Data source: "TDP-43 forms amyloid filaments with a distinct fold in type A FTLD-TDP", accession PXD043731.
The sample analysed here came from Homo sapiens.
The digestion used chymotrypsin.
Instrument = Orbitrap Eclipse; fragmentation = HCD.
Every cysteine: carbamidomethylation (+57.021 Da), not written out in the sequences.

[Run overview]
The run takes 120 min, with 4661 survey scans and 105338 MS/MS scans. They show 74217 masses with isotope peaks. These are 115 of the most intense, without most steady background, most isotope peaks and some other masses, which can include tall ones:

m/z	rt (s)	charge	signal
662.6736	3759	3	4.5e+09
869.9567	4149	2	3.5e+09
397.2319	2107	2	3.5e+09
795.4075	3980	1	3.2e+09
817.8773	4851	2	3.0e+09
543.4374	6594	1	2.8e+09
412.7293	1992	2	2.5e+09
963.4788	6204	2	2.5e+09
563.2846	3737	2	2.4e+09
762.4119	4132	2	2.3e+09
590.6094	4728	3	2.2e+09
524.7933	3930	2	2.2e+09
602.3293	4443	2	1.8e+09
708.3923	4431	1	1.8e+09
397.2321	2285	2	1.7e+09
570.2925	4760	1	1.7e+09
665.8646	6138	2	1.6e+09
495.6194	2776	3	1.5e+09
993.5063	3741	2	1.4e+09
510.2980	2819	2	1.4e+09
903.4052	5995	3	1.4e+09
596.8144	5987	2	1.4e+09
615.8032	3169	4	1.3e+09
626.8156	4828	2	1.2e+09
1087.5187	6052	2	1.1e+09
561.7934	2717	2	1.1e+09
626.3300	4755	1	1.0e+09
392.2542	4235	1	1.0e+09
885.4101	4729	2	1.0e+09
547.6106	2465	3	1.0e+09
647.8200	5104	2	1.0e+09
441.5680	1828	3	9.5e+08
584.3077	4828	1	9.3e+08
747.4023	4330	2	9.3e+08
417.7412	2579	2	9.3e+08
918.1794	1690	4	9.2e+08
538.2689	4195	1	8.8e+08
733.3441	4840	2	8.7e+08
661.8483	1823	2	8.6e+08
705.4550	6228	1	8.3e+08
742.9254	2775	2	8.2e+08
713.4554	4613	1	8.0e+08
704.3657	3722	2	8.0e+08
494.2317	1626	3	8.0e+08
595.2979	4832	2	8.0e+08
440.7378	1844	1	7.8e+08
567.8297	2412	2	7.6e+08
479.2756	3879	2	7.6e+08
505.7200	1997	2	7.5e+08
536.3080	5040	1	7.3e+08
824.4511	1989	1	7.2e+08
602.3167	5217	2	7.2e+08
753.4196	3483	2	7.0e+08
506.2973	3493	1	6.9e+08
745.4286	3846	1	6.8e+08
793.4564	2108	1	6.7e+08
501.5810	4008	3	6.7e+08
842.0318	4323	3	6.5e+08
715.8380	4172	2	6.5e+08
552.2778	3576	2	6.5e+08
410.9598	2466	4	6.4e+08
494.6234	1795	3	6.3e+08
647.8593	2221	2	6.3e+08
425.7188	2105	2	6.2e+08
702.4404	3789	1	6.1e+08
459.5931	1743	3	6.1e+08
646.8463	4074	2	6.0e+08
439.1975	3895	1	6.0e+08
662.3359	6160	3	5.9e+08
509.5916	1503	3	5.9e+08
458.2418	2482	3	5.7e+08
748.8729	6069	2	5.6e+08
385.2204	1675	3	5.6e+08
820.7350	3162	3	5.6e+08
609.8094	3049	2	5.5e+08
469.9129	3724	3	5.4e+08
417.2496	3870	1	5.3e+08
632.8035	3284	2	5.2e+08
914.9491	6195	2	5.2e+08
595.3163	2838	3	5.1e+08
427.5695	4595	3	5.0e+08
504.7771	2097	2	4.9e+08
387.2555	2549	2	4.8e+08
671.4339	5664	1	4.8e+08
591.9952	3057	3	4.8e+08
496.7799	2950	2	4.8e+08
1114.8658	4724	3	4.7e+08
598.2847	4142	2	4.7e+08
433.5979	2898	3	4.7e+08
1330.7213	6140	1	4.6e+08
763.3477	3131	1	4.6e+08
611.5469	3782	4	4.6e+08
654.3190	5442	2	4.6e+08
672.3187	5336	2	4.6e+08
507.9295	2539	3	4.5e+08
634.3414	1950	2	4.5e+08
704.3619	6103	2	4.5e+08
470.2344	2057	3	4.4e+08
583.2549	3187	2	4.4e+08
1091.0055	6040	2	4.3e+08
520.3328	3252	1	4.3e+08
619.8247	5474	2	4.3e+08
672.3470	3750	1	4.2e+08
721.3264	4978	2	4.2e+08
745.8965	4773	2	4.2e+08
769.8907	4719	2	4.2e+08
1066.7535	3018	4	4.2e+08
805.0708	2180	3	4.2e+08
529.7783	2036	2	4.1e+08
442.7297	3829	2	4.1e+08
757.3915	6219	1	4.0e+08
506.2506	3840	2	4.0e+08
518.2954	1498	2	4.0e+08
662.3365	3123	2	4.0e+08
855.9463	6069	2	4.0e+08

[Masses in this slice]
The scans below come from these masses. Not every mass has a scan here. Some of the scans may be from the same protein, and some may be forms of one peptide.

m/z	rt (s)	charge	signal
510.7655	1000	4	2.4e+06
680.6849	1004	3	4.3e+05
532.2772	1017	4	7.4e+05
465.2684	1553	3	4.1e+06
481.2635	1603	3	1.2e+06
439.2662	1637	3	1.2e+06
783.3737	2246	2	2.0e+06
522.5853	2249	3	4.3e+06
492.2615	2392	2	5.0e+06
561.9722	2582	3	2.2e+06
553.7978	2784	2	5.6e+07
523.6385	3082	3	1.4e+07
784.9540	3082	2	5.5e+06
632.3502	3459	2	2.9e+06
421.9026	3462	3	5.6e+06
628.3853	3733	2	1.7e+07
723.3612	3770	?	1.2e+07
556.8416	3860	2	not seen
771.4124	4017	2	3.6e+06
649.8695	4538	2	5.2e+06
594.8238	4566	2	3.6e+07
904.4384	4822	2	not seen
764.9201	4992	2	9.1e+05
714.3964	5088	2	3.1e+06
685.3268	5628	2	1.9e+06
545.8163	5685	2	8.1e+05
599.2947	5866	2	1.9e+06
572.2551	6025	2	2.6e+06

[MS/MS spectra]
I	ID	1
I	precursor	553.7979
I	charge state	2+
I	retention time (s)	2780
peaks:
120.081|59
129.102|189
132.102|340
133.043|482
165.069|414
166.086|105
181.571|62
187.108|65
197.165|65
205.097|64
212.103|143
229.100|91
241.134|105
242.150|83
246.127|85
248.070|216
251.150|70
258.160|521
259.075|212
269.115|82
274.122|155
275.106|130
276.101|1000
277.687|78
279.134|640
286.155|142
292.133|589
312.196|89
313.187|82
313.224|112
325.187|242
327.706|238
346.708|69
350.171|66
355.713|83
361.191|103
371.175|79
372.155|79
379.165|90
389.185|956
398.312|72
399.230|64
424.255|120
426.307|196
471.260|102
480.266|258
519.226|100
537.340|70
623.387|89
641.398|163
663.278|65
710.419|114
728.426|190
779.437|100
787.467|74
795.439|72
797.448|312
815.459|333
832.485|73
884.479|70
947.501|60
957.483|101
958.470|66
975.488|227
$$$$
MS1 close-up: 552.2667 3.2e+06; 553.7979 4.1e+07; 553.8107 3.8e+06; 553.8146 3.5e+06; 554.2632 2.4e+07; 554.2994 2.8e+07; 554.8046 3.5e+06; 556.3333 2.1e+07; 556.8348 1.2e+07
Assignment: KLALQSSSCL
Estimated confidence: 0.99
Peak labels: {"y2": 292.133, "imm(C(cam))": 133.043, "y1": 132.102, "b8": 815.459, "b8-H2O": 797.448, "b9": 975.488, "b4": 426.307, "b7": 728.426, "b6": 641.398, "y2-H2O": 274.122, "b7-H2O": 710.419, "b3": 313.224, "b9-H2O": 957.483, "y3": 379.165, "b6-H2O": 623.387, "b6-H2O(2+)": 312.196, "b7-H2O(2+)": 355.713, "internal ALQ": 313.187, "b5(2+)": 277.687, "a8": 787.467, "a4": 398.312, "b5-NH3": 537.340, "b9-NH3": 958.470, "y6-H2O": 663.278, "b8-H2O(2+)": 399.230, "a9": 947.501}

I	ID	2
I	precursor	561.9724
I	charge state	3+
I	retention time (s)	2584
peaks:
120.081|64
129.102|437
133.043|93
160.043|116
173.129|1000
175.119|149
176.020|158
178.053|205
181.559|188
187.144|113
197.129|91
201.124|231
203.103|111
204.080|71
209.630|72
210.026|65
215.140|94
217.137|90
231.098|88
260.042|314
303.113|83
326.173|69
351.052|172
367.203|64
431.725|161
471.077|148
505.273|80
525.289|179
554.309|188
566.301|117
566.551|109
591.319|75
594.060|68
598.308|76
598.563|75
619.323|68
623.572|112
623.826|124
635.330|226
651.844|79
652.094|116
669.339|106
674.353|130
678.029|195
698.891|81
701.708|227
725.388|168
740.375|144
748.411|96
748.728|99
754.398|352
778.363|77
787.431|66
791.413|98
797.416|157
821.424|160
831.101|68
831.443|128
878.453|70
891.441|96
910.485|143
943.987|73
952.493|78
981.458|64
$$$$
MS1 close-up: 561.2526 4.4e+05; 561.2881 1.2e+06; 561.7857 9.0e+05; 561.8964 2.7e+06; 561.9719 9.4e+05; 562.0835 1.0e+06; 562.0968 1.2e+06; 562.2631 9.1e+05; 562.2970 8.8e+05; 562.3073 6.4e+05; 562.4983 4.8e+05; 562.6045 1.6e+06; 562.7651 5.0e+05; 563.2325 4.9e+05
Assignment: TSVSKASLGLADHREL
Estimated confidence: 0.90
Peak labels: {"y4": 554.309, "y6": 740.375, "y8": 910.485, "b9": 831.443, "y5": 669.339, "y14(2+)": 748.411, "y13(2+)": 698.891, "y11(2+)": 591.319, "y5-H2O(2+)": 326.173}

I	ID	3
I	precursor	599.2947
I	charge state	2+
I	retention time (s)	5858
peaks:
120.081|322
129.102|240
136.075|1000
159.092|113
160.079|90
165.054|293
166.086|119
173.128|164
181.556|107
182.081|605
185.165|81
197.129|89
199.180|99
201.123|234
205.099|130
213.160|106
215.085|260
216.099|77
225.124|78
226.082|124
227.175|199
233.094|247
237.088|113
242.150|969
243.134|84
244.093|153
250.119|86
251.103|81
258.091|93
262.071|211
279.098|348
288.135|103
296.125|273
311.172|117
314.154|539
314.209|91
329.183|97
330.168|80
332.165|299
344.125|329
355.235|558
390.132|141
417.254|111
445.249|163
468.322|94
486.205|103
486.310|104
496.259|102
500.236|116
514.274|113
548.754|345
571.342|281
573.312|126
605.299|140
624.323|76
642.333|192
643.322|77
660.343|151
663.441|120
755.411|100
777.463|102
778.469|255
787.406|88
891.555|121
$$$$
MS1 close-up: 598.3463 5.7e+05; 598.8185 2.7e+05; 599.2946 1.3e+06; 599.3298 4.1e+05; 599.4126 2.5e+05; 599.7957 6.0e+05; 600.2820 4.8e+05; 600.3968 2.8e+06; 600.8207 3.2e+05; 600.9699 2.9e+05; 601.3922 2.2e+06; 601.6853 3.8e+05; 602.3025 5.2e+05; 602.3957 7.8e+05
Assignment: MTVLQSIENY
Estimated confidence: 0.99
Peak labels: {"imm(Y)": 136.075, "y1": 182.081, "b3-H2O": 314.154, "y2-NH3": 279.098, "b3": 332.165, "y2": 296.125, "b2-H2O": 215.085, "b2": 233.094, "b6-H2O": 642.333, "b4": 445.249, "b6": 660.343, "a2": 205.099, "b5": 573.312, "internal LQS-H2O": 311.172, "a4": 417.254, "b7-H2O": 755.411, "internal LQS": 329.183, "internal TVL": 314.209, "internal SIE": 330.168, "b6-NH3": 643.322}

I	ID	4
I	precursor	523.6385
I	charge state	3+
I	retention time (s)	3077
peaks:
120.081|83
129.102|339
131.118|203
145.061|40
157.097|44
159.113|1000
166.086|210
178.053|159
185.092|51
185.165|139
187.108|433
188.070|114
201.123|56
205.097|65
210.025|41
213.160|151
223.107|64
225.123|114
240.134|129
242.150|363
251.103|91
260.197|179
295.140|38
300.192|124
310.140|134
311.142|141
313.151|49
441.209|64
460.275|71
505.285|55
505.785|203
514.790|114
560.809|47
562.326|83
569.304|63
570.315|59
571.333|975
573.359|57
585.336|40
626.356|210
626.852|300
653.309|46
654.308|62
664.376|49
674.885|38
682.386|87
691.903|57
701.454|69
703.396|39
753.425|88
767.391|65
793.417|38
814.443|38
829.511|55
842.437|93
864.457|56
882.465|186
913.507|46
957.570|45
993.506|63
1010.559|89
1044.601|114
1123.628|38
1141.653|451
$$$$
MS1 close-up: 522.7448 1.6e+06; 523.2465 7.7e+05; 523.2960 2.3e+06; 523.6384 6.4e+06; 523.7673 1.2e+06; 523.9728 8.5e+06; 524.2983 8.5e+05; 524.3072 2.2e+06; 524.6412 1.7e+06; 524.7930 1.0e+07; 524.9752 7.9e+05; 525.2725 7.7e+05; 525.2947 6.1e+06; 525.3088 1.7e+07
Assignment: SVLQPSQQKLAEKL
Estimated confidence: 0.99
Peak labels: {"a2": 159.113, "y10(2+)": 571.333, "y10": 1141.653, "b2": 187.108, "internal LQ": 242.150, "y11-NH3(2+)": 626.852, "y11-H2O(2+)": 626.356, "y2": 260.197, "internal VL": 213.160, "internal VL-CO": 185.165, "b3": 300.192, "y9": 1044.601, "internal PSQQKL": 682.386, "y10-H2O(2+)": 562.326, "y4": 460.275, "y6": 701.454, "internal QPSQ": 441.209, "internal PSQQK": 569.304, "y12(2+)": 691.903, "y5": 573.359, "y7": 829.511, "internal PS": 185.092, "internal QPS": 313.151, "y8": 957.570, "internal PS-CO": 157.097, "internal QPS-H2O": 295.140}

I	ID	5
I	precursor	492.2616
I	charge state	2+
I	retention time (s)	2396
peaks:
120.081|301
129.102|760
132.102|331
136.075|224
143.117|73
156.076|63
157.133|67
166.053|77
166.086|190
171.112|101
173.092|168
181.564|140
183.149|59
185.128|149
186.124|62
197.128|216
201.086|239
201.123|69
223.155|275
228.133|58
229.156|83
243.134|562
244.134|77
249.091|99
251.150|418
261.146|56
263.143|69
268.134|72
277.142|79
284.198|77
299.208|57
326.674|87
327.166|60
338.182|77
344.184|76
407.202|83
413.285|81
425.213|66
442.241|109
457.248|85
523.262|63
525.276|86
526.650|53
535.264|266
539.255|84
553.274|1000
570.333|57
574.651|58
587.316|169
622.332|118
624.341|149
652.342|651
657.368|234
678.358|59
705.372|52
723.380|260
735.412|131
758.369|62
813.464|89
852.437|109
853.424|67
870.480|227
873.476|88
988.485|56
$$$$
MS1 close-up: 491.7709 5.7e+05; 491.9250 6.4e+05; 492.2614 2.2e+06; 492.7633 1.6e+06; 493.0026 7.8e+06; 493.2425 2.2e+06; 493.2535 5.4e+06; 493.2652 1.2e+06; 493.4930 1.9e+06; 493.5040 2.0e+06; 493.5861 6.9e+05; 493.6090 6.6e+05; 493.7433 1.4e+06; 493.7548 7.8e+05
Assignment: HISSQVAEL
Estimated confidence: 0.99
Peak labels: {"b5": 553.274, "b6": 652.342, "y2-H2O": 243.134, "b2": 251.150, "y1": 132.102, "a2": 223.155, "b5-H2O": 535.264, "b7": 723.380, "internal AE": 201.086, "internal AE-CO": 173.092, "b8": 852.437, "internal VA": 171.112, "b6(2+)": 326.674, "a5": 525.276, "b4-H2O": 407.202, "b5(2+)": 277.142, "b3": 338.182, "internal VA-CO": 143.117, "b5-H2O(2+)": 268.134, "internal IS": 201.123, "b4": 425.213, "internal QV": 228.133, "y2": 261.146, "b7-H2O": 705.372}

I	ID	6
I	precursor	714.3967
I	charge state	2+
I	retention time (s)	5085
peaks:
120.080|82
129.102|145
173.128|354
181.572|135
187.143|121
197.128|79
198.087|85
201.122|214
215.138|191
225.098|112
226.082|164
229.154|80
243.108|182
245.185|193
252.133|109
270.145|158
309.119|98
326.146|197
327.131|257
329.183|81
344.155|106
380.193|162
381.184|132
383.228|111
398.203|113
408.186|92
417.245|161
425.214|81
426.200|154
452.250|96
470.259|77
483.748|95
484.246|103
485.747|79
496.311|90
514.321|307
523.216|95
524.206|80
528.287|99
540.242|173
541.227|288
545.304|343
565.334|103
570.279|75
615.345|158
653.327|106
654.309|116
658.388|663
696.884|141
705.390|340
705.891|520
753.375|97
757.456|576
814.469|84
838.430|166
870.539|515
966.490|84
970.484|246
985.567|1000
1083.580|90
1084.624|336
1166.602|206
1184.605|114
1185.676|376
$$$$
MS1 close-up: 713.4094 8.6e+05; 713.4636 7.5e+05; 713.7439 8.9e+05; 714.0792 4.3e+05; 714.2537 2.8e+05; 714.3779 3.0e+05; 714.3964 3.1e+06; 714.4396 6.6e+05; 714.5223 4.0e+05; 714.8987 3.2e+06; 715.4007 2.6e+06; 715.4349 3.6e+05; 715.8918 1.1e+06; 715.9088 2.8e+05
Assignment: QNTVDLVIQREL
Estimated confidence: 0.99
Peak labels: {"y8": 985.567, "y5": 658.388, "y6": 757.456, "p-H2O(2+) iso1": 705.891, "y7": 870.539, "y10": 1185.676, "internal TV-CO": 173.128, "y4": 545.304, "p-H2O(2+)": 705.390, "b5-NH3": 541.227, "b3-NH3": 327.131, "internal TV": 201.122, "b3-H2O": 326.146, "b2": 243.108, "b5-H2O": 540.242, "b2-NH3": 226.082, "y3": 417.245, "b4-NH3": 426.200, "b6-NH3": 654.309, "b2-H2O": 225.098, "b3": 344.155, "b6-H2O": 653.327, "b7-NH3": 753.375, "b4-H2O": 425.214}

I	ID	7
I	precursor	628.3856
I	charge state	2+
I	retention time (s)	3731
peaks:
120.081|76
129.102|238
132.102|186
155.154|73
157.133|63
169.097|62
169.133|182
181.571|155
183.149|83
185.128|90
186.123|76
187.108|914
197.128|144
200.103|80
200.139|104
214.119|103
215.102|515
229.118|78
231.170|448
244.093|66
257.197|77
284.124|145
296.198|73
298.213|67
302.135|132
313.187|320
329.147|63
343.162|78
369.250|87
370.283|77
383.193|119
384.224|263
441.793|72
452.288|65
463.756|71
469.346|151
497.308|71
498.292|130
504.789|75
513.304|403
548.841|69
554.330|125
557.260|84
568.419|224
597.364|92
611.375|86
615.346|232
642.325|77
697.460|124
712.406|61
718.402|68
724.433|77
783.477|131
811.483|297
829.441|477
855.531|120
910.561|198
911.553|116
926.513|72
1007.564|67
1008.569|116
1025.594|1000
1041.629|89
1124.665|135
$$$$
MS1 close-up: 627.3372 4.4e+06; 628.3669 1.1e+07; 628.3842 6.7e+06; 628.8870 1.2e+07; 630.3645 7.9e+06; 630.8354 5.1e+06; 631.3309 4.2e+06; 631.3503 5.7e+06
Assignment: KKLVVENVDVL
Estimated confidence: 0.99
Peak labels: {"b9": 1025.594, "y2": 231.170, "b9(2+)": 513.304, "b5": 568.419, "b8": 910.561, "y1": 132.102, "b4": 469.346, "b10": 1124.665, "b10-NH3(2+)": 554.330, "b6": 697.460, "b9-NH3": 1008.569, "internal VEN": 343.162, "b2": 257.197, "b3": 370.283, "b9-NH3(2+)": 504.789, "internal NVD": 329.147}
Probable second peptide in the scan: DVSVAKTQPVVL, 2+, precursor 628.37. Ions: b2 215.102, b3 302.135, b8 829.441, y8 855.531, y10 1041.629

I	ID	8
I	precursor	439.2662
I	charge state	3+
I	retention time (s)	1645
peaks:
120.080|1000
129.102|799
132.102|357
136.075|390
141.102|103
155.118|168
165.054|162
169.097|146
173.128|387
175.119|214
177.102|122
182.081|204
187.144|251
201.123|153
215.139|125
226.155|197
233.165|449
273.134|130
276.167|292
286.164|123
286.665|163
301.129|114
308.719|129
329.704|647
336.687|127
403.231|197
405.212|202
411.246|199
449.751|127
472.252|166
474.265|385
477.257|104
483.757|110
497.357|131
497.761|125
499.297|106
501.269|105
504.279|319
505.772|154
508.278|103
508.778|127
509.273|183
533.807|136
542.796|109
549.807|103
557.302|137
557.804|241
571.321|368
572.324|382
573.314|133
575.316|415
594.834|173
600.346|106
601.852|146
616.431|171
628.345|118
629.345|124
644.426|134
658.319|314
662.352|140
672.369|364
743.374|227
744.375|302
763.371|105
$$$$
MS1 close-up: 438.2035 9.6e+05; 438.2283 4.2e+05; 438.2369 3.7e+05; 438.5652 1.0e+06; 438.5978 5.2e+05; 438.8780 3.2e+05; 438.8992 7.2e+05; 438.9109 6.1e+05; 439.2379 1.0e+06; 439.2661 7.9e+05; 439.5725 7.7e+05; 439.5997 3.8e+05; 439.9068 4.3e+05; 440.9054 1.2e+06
Assignment: IVRKFPAVETR
Estimated confidence: 0.99
Peak labels: {"imm(F)": 120.080, "y5": 575.316, "y8(2+)": 474.265, "y6": 672.369, "y4": 504.279, "y2": 276.167, "y1": 175.119, "y3": 405.212, "a5": 616.431, "y10(2+)": 601.852, "y5-H2O": 557.302, "b5": 644.426, "b4": 497.357, "y6(2+)": 336.687}

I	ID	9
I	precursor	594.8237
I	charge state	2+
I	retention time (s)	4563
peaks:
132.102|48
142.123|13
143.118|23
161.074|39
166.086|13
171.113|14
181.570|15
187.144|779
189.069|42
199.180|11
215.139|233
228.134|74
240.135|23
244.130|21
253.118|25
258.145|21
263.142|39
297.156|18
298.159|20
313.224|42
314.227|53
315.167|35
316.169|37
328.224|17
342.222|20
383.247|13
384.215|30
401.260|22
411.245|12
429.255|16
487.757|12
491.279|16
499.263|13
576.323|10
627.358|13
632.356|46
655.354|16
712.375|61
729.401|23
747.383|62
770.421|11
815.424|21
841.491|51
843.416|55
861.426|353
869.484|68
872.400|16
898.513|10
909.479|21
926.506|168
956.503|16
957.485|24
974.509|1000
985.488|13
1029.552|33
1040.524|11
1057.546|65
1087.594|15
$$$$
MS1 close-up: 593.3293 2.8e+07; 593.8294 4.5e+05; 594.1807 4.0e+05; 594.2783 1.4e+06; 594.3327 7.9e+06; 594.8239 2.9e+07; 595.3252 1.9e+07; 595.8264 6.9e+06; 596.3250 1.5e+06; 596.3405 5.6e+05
Assignment: TILNDRGVGML
Estimated confidence: 0.99
Peak labels: {"y9": 974.509, "a2": 187.144, "y8": 861.426, "b2": 215.139, "b9": 926.506, "internal LN": 228.134, "b8": 869.484, "b10": 1057.546, "y7": 747.383, "y8-H2O": 843.416, "a8": 841.491, "y1": 132.102, "y6": 632.356, "internal GM": 189.069, "internal GM-CO": 161.074, "y2": 263.142, "a10": 1029.552, "y9-NH3": 957.485, "b9-NH3": 909.479, "b3": 328.224, "y9-H2O": 956.503, "y10": 1087.594, "internal LNDR": 499.263, "y9(2+)": 487.757, "b10-NH3": 1040.524, "b7": 770.421, "a9": 898.513}

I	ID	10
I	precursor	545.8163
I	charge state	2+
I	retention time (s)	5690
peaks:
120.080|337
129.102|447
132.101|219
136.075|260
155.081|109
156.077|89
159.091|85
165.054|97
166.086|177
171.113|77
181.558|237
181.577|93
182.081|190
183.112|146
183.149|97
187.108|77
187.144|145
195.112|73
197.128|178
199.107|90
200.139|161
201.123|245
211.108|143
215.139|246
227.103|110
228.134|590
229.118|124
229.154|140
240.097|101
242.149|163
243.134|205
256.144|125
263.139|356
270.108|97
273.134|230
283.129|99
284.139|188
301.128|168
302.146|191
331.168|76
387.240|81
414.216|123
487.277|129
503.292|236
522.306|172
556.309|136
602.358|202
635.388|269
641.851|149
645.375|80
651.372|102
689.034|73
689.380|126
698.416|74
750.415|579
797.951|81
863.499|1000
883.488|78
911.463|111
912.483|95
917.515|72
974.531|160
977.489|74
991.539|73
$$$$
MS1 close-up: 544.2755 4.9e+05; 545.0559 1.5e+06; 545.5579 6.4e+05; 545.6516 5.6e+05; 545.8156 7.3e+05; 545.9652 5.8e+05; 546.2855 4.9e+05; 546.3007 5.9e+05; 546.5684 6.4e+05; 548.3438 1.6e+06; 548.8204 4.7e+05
Assignment: VQIDITRVF
Estimated confidence: 0.99
Peak labels: {"y7": 863.499, "b2": 228.134, "y6": 750.415, "imm(F)": 120.080, "y5": 635.388, "y1": 166.086, "y4": 522.306, "a2": 200.139, "y8-NH3": 974.531, "b2-NH3": 211.108, "y8-H2O(2+)": 487.277}

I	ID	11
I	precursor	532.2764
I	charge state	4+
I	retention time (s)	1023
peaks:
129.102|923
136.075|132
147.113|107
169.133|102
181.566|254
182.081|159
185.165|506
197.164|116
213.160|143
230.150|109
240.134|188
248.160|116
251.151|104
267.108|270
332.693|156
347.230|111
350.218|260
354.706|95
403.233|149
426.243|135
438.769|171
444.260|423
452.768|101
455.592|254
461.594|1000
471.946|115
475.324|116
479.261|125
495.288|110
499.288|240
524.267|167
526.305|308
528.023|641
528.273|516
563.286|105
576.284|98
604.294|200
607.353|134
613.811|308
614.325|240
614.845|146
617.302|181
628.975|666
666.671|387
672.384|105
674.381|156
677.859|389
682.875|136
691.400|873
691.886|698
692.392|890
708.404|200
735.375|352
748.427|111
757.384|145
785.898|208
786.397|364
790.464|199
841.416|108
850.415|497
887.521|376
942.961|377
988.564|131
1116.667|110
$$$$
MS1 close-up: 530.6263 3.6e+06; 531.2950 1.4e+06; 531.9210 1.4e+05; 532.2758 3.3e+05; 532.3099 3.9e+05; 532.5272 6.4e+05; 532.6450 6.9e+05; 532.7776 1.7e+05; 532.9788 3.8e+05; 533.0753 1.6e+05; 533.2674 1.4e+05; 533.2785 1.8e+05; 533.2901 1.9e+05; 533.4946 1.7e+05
Assignment: KIGQETDKTTTRNRESVY
Estimated confidence: 0.99
Peak labels: {"y16(3+)": 628.975, "p-NH3(4+)": 528.023, "p-NH3(4+) iso1": 528.273, "y14(2+)": 850.415, "y11(2+)": 677.859, "y17(3+)": 666.671, "y16(2+)": 942.961, "y13(2+) iso1": 786.397, "y12(2+)": 735.375, "y10(2+)": 613.811, "y13(2+)": 785.898, "y13(3+)": 524.267, "y1": 182.081, "imm(Y)": 136.075, "y14-H2O(2+)": 841.416, "y9(2+)": 563.286}

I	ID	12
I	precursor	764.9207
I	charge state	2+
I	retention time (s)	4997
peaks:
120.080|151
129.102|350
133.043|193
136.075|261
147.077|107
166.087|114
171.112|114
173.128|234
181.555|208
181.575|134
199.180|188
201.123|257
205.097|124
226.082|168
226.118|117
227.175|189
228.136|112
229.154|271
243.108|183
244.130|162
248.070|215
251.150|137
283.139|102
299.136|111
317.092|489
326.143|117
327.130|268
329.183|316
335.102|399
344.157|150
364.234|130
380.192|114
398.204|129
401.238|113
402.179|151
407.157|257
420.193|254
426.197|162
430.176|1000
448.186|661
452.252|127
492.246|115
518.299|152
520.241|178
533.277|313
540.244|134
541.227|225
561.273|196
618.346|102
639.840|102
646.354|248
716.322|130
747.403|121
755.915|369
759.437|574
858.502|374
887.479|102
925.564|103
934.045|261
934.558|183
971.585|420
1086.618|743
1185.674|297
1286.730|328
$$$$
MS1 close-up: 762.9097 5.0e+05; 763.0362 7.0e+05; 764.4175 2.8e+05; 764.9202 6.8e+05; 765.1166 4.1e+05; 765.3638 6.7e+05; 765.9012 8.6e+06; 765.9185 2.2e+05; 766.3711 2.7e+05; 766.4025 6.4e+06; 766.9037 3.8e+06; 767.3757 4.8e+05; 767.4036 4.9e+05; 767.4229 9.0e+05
Against scan 6, this peptide measures about 101.05 Da heavier. Recurring here: scan 6's b2 and b3. Moved by the same mass: that scan's y3 to 518.299 (y4 here), y4 to 646.354 (y5 here), y5 to 759.437 (y6 here), y6 to 858.502 (y7 here), y7 to 971.585 (y8 here).
Assignment: QNTVDLVIQRELT
Estimated confidence: 0.99
Peak labels: {"y9": 1086.618, "y6": 759.437, "y8": 971.585, "y7": 858.502, "p-H2O(2+)": 755.915, "y11": 1286.730, "y10": 1185.674, "b3-NH3": 327.130, "y5": 646.354, "b5-NH3": 541.227, "b2": 243.108, "b2-NH3": 226.082, "b4-NH3": 426.197, "y4": 518.299, "b3": 344.157, "b5-H2O": 540.244, "b3-H2O": 326.143, "b11-H2O(2+)": 639.840}

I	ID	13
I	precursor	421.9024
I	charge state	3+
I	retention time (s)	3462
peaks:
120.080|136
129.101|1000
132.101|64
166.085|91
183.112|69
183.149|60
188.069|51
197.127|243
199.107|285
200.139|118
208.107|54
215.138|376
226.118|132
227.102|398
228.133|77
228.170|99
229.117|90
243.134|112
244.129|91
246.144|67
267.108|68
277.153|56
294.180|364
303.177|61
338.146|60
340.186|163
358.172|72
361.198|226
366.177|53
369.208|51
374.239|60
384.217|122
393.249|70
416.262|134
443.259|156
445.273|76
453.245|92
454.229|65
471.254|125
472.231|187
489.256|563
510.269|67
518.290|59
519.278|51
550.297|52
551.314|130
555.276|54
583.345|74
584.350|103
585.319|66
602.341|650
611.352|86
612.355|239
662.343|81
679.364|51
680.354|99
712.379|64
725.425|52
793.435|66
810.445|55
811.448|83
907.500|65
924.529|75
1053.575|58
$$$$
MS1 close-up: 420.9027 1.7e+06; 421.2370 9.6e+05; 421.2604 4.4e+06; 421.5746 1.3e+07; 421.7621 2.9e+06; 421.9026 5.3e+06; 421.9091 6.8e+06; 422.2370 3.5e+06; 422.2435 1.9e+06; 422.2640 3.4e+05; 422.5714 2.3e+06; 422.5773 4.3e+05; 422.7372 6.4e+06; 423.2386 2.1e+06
Assignment: IDKNLESAVKF
Estimated confidence: 0.99
Peak labels: {"y2": 294.180, "y3(2+)": 197.127, "b3-NH3": 340.186, "a4": 443.259, "imm(F)": 120.080, "y5": 551.314, "b4": 471.254, "y6": 680.354, "b4-H2O": 453.245, "y1": 166.085, "b2": 229.117, "y6-H2O": 662.343, "internal DKN": 358.172, "y3": 393.249, "y7": 793.435, "b4-NH3": 454.229, "y9(2+)": 518.290, "y2-NH3": 277.153}

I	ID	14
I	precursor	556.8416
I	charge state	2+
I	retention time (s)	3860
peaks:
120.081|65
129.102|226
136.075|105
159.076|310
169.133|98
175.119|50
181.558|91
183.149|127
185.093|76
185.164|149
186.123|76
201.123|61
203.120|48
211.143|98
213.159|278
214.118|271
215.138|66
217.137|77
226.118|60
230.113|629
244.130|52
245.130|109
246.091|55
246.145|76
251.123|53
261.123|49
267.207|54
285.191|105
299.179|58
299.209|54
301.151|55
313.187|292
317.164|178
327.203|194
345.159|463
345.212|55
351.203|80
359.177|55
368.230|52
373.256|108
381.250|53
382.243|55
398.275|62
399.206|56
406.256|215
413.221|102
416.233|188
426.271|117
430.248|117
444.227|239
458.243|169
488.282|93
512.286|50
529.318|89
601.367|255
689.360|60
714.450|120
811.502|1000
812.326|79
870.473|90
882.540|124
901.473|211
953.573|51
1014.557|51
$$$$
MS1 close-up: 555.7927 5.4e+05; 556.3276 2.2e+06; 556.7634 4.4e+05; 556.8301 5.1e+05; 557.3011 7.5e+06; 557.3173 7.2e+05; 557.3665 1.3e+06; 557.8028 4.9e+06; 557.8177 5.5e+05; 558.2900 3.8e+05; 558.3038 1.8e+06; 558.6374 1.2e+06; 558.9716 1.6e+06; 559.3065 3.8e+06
Assignment: not identified

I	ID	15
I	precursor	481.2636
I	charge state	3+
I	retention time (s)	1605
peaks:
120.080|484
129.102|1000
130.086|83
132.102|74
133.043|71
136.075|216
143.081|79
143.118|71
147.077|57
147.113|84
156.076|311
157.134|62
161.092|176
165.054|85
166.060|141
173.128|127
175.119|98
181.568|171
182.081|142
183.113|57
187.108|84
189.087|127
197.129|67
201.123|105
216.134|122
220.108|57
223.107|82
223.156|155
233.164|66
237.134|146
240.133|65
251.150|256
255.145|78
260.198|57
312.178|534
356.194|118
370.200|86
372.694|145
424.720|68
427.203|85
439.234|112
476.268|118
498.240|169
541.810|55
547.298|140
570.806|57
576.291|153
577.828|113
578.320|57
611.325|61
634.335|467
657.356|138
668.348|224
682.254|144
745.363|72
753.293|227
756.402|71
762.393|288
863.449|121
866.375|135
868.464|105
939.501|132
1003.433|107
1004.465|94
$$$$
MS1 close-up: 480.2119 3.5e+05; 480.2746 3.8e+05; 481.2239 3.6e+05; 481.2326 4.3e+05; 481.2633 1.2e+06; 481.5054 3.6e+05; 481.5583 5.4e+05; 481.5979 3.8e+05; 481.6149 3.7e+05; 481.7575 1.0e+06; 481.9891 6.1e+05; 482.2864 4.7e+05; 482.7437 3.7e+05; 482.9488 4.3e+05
Against scan 2, this peptide measures about 242.13 Da lighter. Moved by the same mass: that scan's y4 to 312.178 (y2 here), y5 to 427.203 (y3 here), y6 to 498.240 (y4 here), y8 to 668.348 (y6 here).
Assignment: TSVSKASLGLADHR
Estimated confidence: 0.99
Peak labels: {"y2": 312.178, "b13(2+)": 634.335, "y6": 668.348, "a2": 161.092, "y4": 498.240, "y9": 939.501, "b2": 189.087, "y8": 868.464, "y1": 175.119, "y3": 427.203, "y5": 611.325}

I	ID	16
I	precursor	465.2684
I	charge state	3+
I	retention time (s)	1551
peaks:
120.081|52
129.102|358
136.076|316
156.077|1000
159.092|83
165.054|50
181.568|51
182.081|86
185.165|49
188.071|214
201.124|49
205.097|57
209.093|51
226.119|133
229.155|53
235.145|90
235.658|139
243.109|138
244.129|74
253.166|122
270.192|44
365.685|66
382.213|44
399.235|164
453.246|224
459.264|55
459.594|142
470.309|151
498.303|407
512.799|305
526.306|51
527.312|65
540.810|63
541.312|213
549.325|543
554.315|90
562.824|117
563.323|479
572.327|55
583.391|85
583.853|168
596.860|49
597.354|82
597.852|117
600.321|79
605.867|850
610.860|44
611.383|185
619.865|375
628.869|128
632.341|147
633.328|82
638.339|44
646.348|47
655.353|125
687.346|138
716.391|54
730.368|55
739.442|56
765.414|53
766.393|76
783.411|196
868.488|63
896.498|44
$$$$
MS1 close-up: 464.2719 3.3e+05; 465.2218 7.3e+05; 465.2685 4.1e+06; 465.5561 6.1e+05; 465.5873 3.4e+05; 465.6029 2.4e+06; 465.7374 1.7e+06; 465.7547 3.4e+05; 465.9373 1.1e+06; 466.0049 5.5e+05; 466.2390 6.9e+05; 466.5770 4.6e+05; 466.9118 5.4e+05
Assignment: IREVIQERTIH
Estimated confidence: 0.90
Peak labels: {"y1": 156.077, "b9(2+)": 563.323, "b4": 498.303, "b10(2+)": 619.865, "b8(2+)": 512.799, "y6": 783.411, "b5": 611.383, "b3": 399.235, "a4": 470.309, "y10-NH3(2+)": 632.341, "p-NH3(3+)": 459.594, "y5": 655.353, "b2-NH3": 253.166, "b9-H2O(2+)": 554.315, "a5": 583.391, "b7": 868.488, "b6": 739.442, "p-H2O(3+)": 459.264, "y4": 526.306, "b3-NH3": 382.213, "b2": 270.192, "y7": 896.498, "b10-H2O(2+)": 610.860}

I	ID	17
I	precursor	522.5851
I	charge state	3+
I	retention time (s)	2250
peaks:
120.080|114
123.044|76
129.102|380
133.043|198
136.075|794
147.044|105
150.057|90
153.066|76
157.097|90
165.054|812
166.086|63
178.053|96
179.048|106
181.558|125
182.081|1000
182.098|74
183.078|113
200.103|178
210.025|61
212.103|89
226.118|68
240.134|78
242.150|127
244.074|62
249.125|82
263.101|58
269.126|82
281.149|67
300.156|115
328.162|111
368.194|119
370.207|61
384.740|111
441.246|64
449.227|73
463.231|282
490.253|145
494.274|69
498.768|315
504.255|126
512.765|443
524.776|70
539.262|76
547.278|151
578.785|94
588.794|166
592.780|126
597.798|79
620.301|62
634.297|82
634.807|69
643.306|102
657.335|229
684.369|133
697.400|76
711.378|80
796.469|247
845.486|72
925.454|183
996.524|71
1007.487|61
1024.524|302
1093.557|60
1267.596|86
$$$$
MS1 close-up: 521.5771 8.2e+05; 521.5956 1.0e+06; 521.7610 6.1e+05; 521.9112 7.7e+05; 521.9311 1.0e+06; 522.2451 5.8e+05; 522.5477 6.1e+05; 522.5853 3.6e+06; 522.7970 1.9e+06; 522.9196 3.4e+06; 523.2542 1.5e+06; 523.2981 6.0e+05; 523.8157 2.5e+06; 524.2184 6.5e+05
Assignment: VKEHYPNGVCTVY
Estimated confidence: 0.98
Peak labels: {"y1": 182.081, "imm(Y)": 136.075, "b9(2+)": 512.765, "b9": 1024.524, "b8(2+)": 463.231, "b5": 657.335, "imm(C(cam))": 133.043, "b8": 925.454, "b9-NH3(2+)": 504.255, "b10(2+)": 592.780, "internal PNGV": 368.194, "b11(2+)": 643.306, "b11-H2O": 1267.596, "internal PNG": 269.126, "b11-H2O(2+)": 634.297, "a9": 996.524, "b4": 494.274, "y2": 281.149, "b9-NH3": 1007.487}

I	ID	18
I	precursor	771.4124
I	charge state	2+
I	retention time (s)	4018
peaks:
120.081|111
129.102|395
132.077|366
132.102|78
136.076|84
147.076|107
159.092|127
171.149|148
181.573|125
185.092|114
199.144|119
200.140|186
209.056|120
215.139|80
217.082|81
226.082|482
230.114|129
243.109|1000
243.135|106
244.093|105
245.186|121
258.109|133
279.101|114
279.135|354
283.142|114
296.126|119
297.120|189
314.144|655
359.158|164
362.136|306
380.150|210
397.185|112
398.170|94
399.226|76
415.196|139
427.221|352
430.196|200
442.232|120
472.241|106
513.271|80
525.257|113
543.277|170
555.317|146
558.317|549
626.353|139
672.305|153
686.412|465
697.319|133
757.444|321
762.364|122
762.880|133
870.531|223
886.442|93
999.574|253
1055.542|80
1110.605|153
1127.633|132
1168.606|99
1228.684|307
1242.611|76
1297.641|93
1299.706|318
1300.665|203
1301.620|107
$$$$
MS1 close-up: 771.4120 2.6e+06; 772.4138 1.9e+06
Assignment: NQATQEIAKPSELL
Estimated confidence: 0.99
Peak labels: {"b2": 243.109, "b3": 314.144, "y5": 558.317, "b2-NH3": 226.082, "y6": 686.412, "internal PSEL": 427.221, "y7": 757.444, "y12": 1299.706, "y11": 1228.684, "y9": 999.574, "y8": 870.531, "internal ATQE": 430.196, "b3-NH3": 297.120, "internal AK": 200.140, "internal TQE": 359.158, "b6": 672.305, "y10-NH3": 1110.605, "y10-H2O(2+)": 555.317, "b4": 415.196, "internal QE": 258.109, "y10": 1127.633, "internal TQ": 230.114, "y2": 245.186, "internal QEIA": 442.232, "internal PS": 185.092, "b4-H2O": 397.185, "internal EI": 243.135, "internal TQEI": 472.241, "b11": 1168.606, "b4-NH3": 398.170, "b12": 1297.641, "internal SE": 217.082, "internal EI-CO": 215.139, "y1": 132.102}

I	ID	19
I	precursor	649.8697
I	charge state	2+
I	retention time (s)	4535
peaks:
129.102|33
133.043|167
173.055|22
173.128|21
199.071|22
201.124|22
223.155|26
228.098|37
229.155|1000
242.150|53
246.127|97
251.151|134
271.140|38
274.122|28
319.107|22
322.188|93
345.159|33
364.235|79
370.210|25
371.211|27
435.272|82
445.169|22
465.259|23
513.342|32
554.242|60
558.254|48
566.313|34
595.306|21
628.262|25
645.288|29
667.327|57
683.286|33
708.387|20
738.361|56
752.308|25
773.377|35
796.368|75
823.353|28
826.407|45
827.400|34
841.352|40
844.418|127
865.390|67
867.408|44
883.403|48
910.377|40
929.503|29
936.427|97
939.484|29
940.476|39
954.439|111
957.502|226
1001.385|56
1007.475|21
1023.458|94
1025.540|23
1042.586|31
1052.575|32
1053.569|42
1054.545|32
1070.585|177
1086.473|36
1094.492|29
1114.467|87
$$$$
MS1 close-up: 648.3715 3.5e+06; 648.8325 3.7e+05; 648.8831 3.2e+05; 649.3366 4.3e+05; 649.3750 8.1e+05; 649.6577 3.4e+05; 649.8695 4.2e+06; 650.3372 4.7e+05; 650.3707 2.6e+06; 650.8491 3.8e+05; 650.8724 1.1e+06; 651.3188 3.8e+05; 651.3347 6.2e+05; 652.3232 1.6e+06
Assignment: LSDNQSKALIPL
Estimated confidence: 0.99
Peak labels: {"y2": 229.155, "b9": 957.502, "b10": 1070.585, "b8": 844.418, "y8(2+)": 435.272, "b5": 558.254, "b8-H2O": 826.407, "b9-NH3": 940.476, "b7": 773.377, "b10-H2O": 1052.575, "a10": 1042.586, "b9-H2O": 939.484, "b6": 645.288, "a9": 929.503, "b6-NH3": 628.262, "b2": 201.124, "internal SDNQ": 445.169, "a2": 173.128}

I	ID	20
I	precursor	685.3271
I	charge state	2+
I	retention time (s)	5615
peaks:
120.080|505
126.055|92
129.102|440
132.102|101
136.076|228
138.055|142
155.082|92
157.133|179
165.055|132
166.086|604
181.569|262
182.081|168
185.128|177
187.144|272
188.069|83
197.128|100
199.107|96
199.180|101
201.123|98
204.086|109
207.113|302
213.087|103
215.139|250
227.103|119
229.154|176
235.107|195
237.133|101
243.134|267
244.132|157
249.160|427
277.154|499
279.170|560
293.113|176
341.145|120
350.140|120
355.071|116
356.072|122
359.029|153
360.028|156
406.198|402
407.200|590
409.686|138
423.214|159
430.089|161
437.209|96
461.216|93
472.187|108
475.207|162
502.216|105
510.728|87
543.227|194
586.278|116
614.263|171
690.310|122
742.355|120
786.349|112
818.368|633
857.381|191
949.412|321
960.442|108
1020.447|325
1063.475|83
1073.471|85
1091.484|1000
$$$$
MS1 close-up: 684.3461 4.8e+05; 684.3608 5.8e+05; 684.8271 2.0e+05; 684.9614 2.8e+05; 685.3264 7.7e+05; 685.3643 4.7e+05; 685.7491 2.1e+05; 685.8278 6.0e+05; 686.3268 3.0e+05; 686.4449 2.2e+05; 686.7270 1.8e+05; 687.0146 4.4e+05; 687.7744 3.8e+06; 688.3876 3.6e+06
Assignment: SFDKPDQMAALF
Estimated confidence: 0.99
Peak labels: {"b10": 1091.484, "b7": 818.368, "y1": 166.086, "y2": 279.170, "imm(F)": 120.080, "b9": 1020.447, "b8": 949.412, "a2": 207.113, "b2": 235.107, "internal PDQMA": 543.227, "internal PDQMAA": 614.263, "b8(2+)": 475.207, "b7(2+)": 409.686, "b6": 690.310, "internal PDQ": 341.145, "internal PDQM": 472.187, "b9-NH3(2+)": 502.216, "b9(2+)": 510.728, "b10-H2O": 1073.471}

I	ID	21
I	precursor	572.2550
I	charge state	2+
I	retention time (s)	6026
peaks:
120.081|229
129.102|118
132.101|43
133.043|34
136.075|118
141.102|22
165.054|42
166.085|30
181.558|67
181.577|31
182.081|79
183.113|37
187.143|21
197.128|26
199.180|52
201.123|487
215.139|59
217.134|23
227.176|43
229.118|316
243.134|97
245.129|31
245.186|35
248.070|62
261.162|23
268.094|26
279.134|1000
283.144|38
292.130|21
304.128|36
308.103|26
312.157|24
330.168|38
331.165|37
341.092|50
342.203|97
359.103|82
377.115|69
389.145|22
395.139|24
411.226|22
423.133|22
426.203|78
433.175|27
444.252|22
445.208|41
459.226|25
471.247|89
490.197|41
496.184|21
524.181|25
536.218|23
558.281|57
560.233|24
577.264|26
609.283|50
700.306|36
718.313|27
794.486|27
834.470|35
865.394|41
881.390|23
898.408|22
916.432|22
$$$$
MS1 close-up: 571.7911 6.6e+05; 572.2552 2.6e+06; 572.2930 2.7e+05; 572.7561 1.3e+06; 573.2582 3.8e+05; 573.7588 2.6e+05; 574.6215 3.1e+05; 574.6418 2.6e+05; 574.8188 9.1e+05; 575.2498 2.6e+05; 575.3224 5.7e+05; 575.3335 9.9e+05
Assignment: DLLESCFPY
Estimated confidence: 0.99
Peak labels: {"y2": 279.134, "a2": 201.123, "b2": 229.118, "imm(F)": 120.081, "imm(Y)": 136.075, "b3": 342.203, "internal LE": 243.134, "b4": 471.247, "internal ESC-H2O": 359.103, "y1": 182.081, "y3": 426.203, "internal ESC": 377.115, "internal SC": 248.070, "internal LE-CO": 215.139, "b5": 558.281, "internal LL-CO": 199.180, "internal LL": 227.176, "internal LESC": 490.197, "internal LES": 330.168, "imm(C(cam))": 133.043, "internal FP": 245.129, "b6": 718.313, "internal ESCF": 524.181, "internal SCF": 395.139, "internal LES-H2O": 312.157, "internal FP-CO": 217.134}

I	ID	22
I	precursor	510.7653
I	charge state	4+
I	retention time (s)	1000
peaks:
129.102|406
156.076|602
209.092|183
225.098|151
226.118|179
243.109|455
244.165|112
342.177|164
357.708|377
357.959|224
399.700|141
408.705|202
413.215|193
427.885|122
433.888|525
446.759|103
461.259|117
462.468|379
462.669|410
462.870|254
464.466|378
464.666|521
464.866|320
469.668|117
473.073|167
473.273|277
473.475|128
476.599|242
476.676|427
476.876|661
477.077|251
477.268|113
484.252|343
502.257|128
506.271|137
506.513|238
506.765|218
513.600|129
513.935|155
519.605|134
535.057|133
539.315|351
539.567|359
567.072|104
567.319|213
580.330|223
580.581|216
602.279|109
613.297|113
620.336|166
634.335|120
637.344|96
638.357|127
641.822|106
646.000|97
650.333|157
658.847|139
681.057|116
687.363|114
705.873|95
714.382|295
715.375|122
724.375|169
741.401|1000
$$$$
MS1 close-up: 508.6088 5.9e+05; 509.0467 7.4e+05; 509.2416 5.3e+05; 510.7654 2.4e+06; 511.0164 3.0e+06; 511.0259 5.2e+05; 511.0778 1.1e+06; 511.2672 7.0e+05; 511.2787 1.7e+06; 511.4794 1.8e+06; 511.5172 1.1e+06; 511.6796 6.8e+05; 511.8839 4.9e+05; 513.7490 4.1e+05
Assignment: NKRINDIRECKEAAVSH
Estimated confidence: 0.99
Peak labels: {"b6": 741.401, "y1": 156.076, "b10(3+)": 433.888, "y2": 243.109, "y5": 484.252, "b11(2+)": 714.382, "p-NH3(4+)": 506.513, "p-NH3(4+) iso1": 506.765, "y4": 413.215, "b2-NH3": 226.118, "b6-NH3": 724.375, "y3": 342.177, "b10(2+)": 650.333, "y2-H2O": 225.098, "b12(3+)": 519.605, "y6": 613.297, "b10-NH3(2+)": 641.822, "b11-NH3(2+)": 705.873}

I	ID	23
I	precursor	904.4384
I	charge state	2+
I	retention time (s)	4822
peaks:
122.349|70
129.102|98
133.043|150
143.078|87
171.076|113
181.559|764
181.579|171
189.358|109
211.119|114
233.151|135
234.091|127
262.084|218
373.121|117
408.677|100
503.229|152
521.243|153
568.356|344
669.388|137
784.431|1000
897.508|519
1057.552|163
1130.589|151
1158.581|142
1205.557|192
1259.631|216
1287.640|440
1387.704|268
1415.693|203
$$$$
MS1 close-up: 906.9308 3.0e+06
Assignment: ARNLITDICTEQCTL
Estimated confidence: 0.99
Peak labels: {"b7": 784.431, "b8": 897.508, "b11": 1287.640, "b5": 568.356, "a12": 1387.704, "internal CT": 262.084, "b12": 1415.693, "b9": 1057.552, "y4": 521.243, "y4-H2O": 503.229, "imm(C(cam))": 133.043, "b10": 1158.581, "y2": 233.151, "internal CT-CO": 234.091, "b2-NH3": 211.119}

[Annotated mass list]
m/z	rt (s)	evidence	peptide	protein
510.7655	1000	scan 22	NKRINDIRECKEAAVSH	NCKAP1
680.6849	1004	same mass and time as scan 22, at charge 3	NKRINDIRECKEAAVSH	NCKAP1
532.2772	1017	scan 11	KIGQETDKTTTRNRESVY	NCKAP1
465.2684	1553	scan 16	IREVIQERTIH	-
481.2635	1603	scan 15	TSVSKASLGLADHR	NCKAP1
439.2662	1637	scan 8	IVRKFPAVETR	NCKAP1
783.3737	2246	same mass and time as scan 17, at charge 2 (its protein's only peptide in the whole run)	VKEHYPNGVCTVY	CAPZA2 (rests on one peptide)
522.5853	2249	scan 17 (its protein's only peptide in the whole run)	VKEHYPNGVCTVY	CAPZA2 (rests on one peptide)
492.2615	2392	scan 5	HISSQVAEL	NCKAP1
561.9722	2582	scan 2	TSVSKASLGLADHREL	NCKAP1
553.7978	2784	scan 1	KLALQSSSCL	NCKAP1
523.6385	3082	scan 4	SVLQPSQQKLAEKL	NCKAP1
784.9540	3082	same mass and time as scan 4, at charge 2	SVLQPSQQKLAEKL	NCKAP1
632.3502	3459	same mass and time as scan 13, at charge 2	IDKNLESAVKF	NCKAP1
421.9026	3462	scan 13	IDKNLESAVKF	NCKAP1
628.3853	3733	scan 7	KKLVVENVDVL	NCKAP1
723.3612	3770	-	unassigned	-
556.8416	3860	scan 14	unassigned	-
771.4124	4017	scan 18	NQATQEIAKPSELL	NCKAP1
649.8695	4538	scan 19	LSDNQSKALIPL	LRRC7
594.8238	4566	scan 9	TILNDRGVGML	NCKAP1
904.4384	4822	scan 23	ARNLITDICTEQCTL	NCKAP1
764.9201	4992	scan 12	QNTVDLVIQRELT	LRRC7
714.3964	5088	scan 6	QNTVDLVIQREL	LRRC7
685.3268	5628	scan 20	SFDKPDQMAALF	NCKAP1
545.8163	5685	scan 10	VQIDITRVF	NCKAP1
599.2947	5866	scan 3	MTVLQSIENY	NCKAP1
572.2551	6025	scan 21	DLLESCFPY	NCKAP1

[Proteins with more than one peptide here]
- Scans 1, 2, 3, 4, 5, 7, 8, 9, 10, 11, 13, 15, 18, 20, 21, 22 and 23: 17 peptides of Nck-associated protein 1 (NCKAP1, Q9Y2A7). These scans cover residues 4-28, 49-70, 284-293, 318-334, 497-512, 610-624, 727-740, 747-765, 858-877, 883-894, 1068-1085 and 1101-1109 of its 1128 residues.
- Scans 6, 12 and 19: 3 peptides of Leucine-rich repeat-containing protein 7 (LRRC7, Q96NW7). These scans cover residues 398-409 and 1524-1536 of its 1537 residues.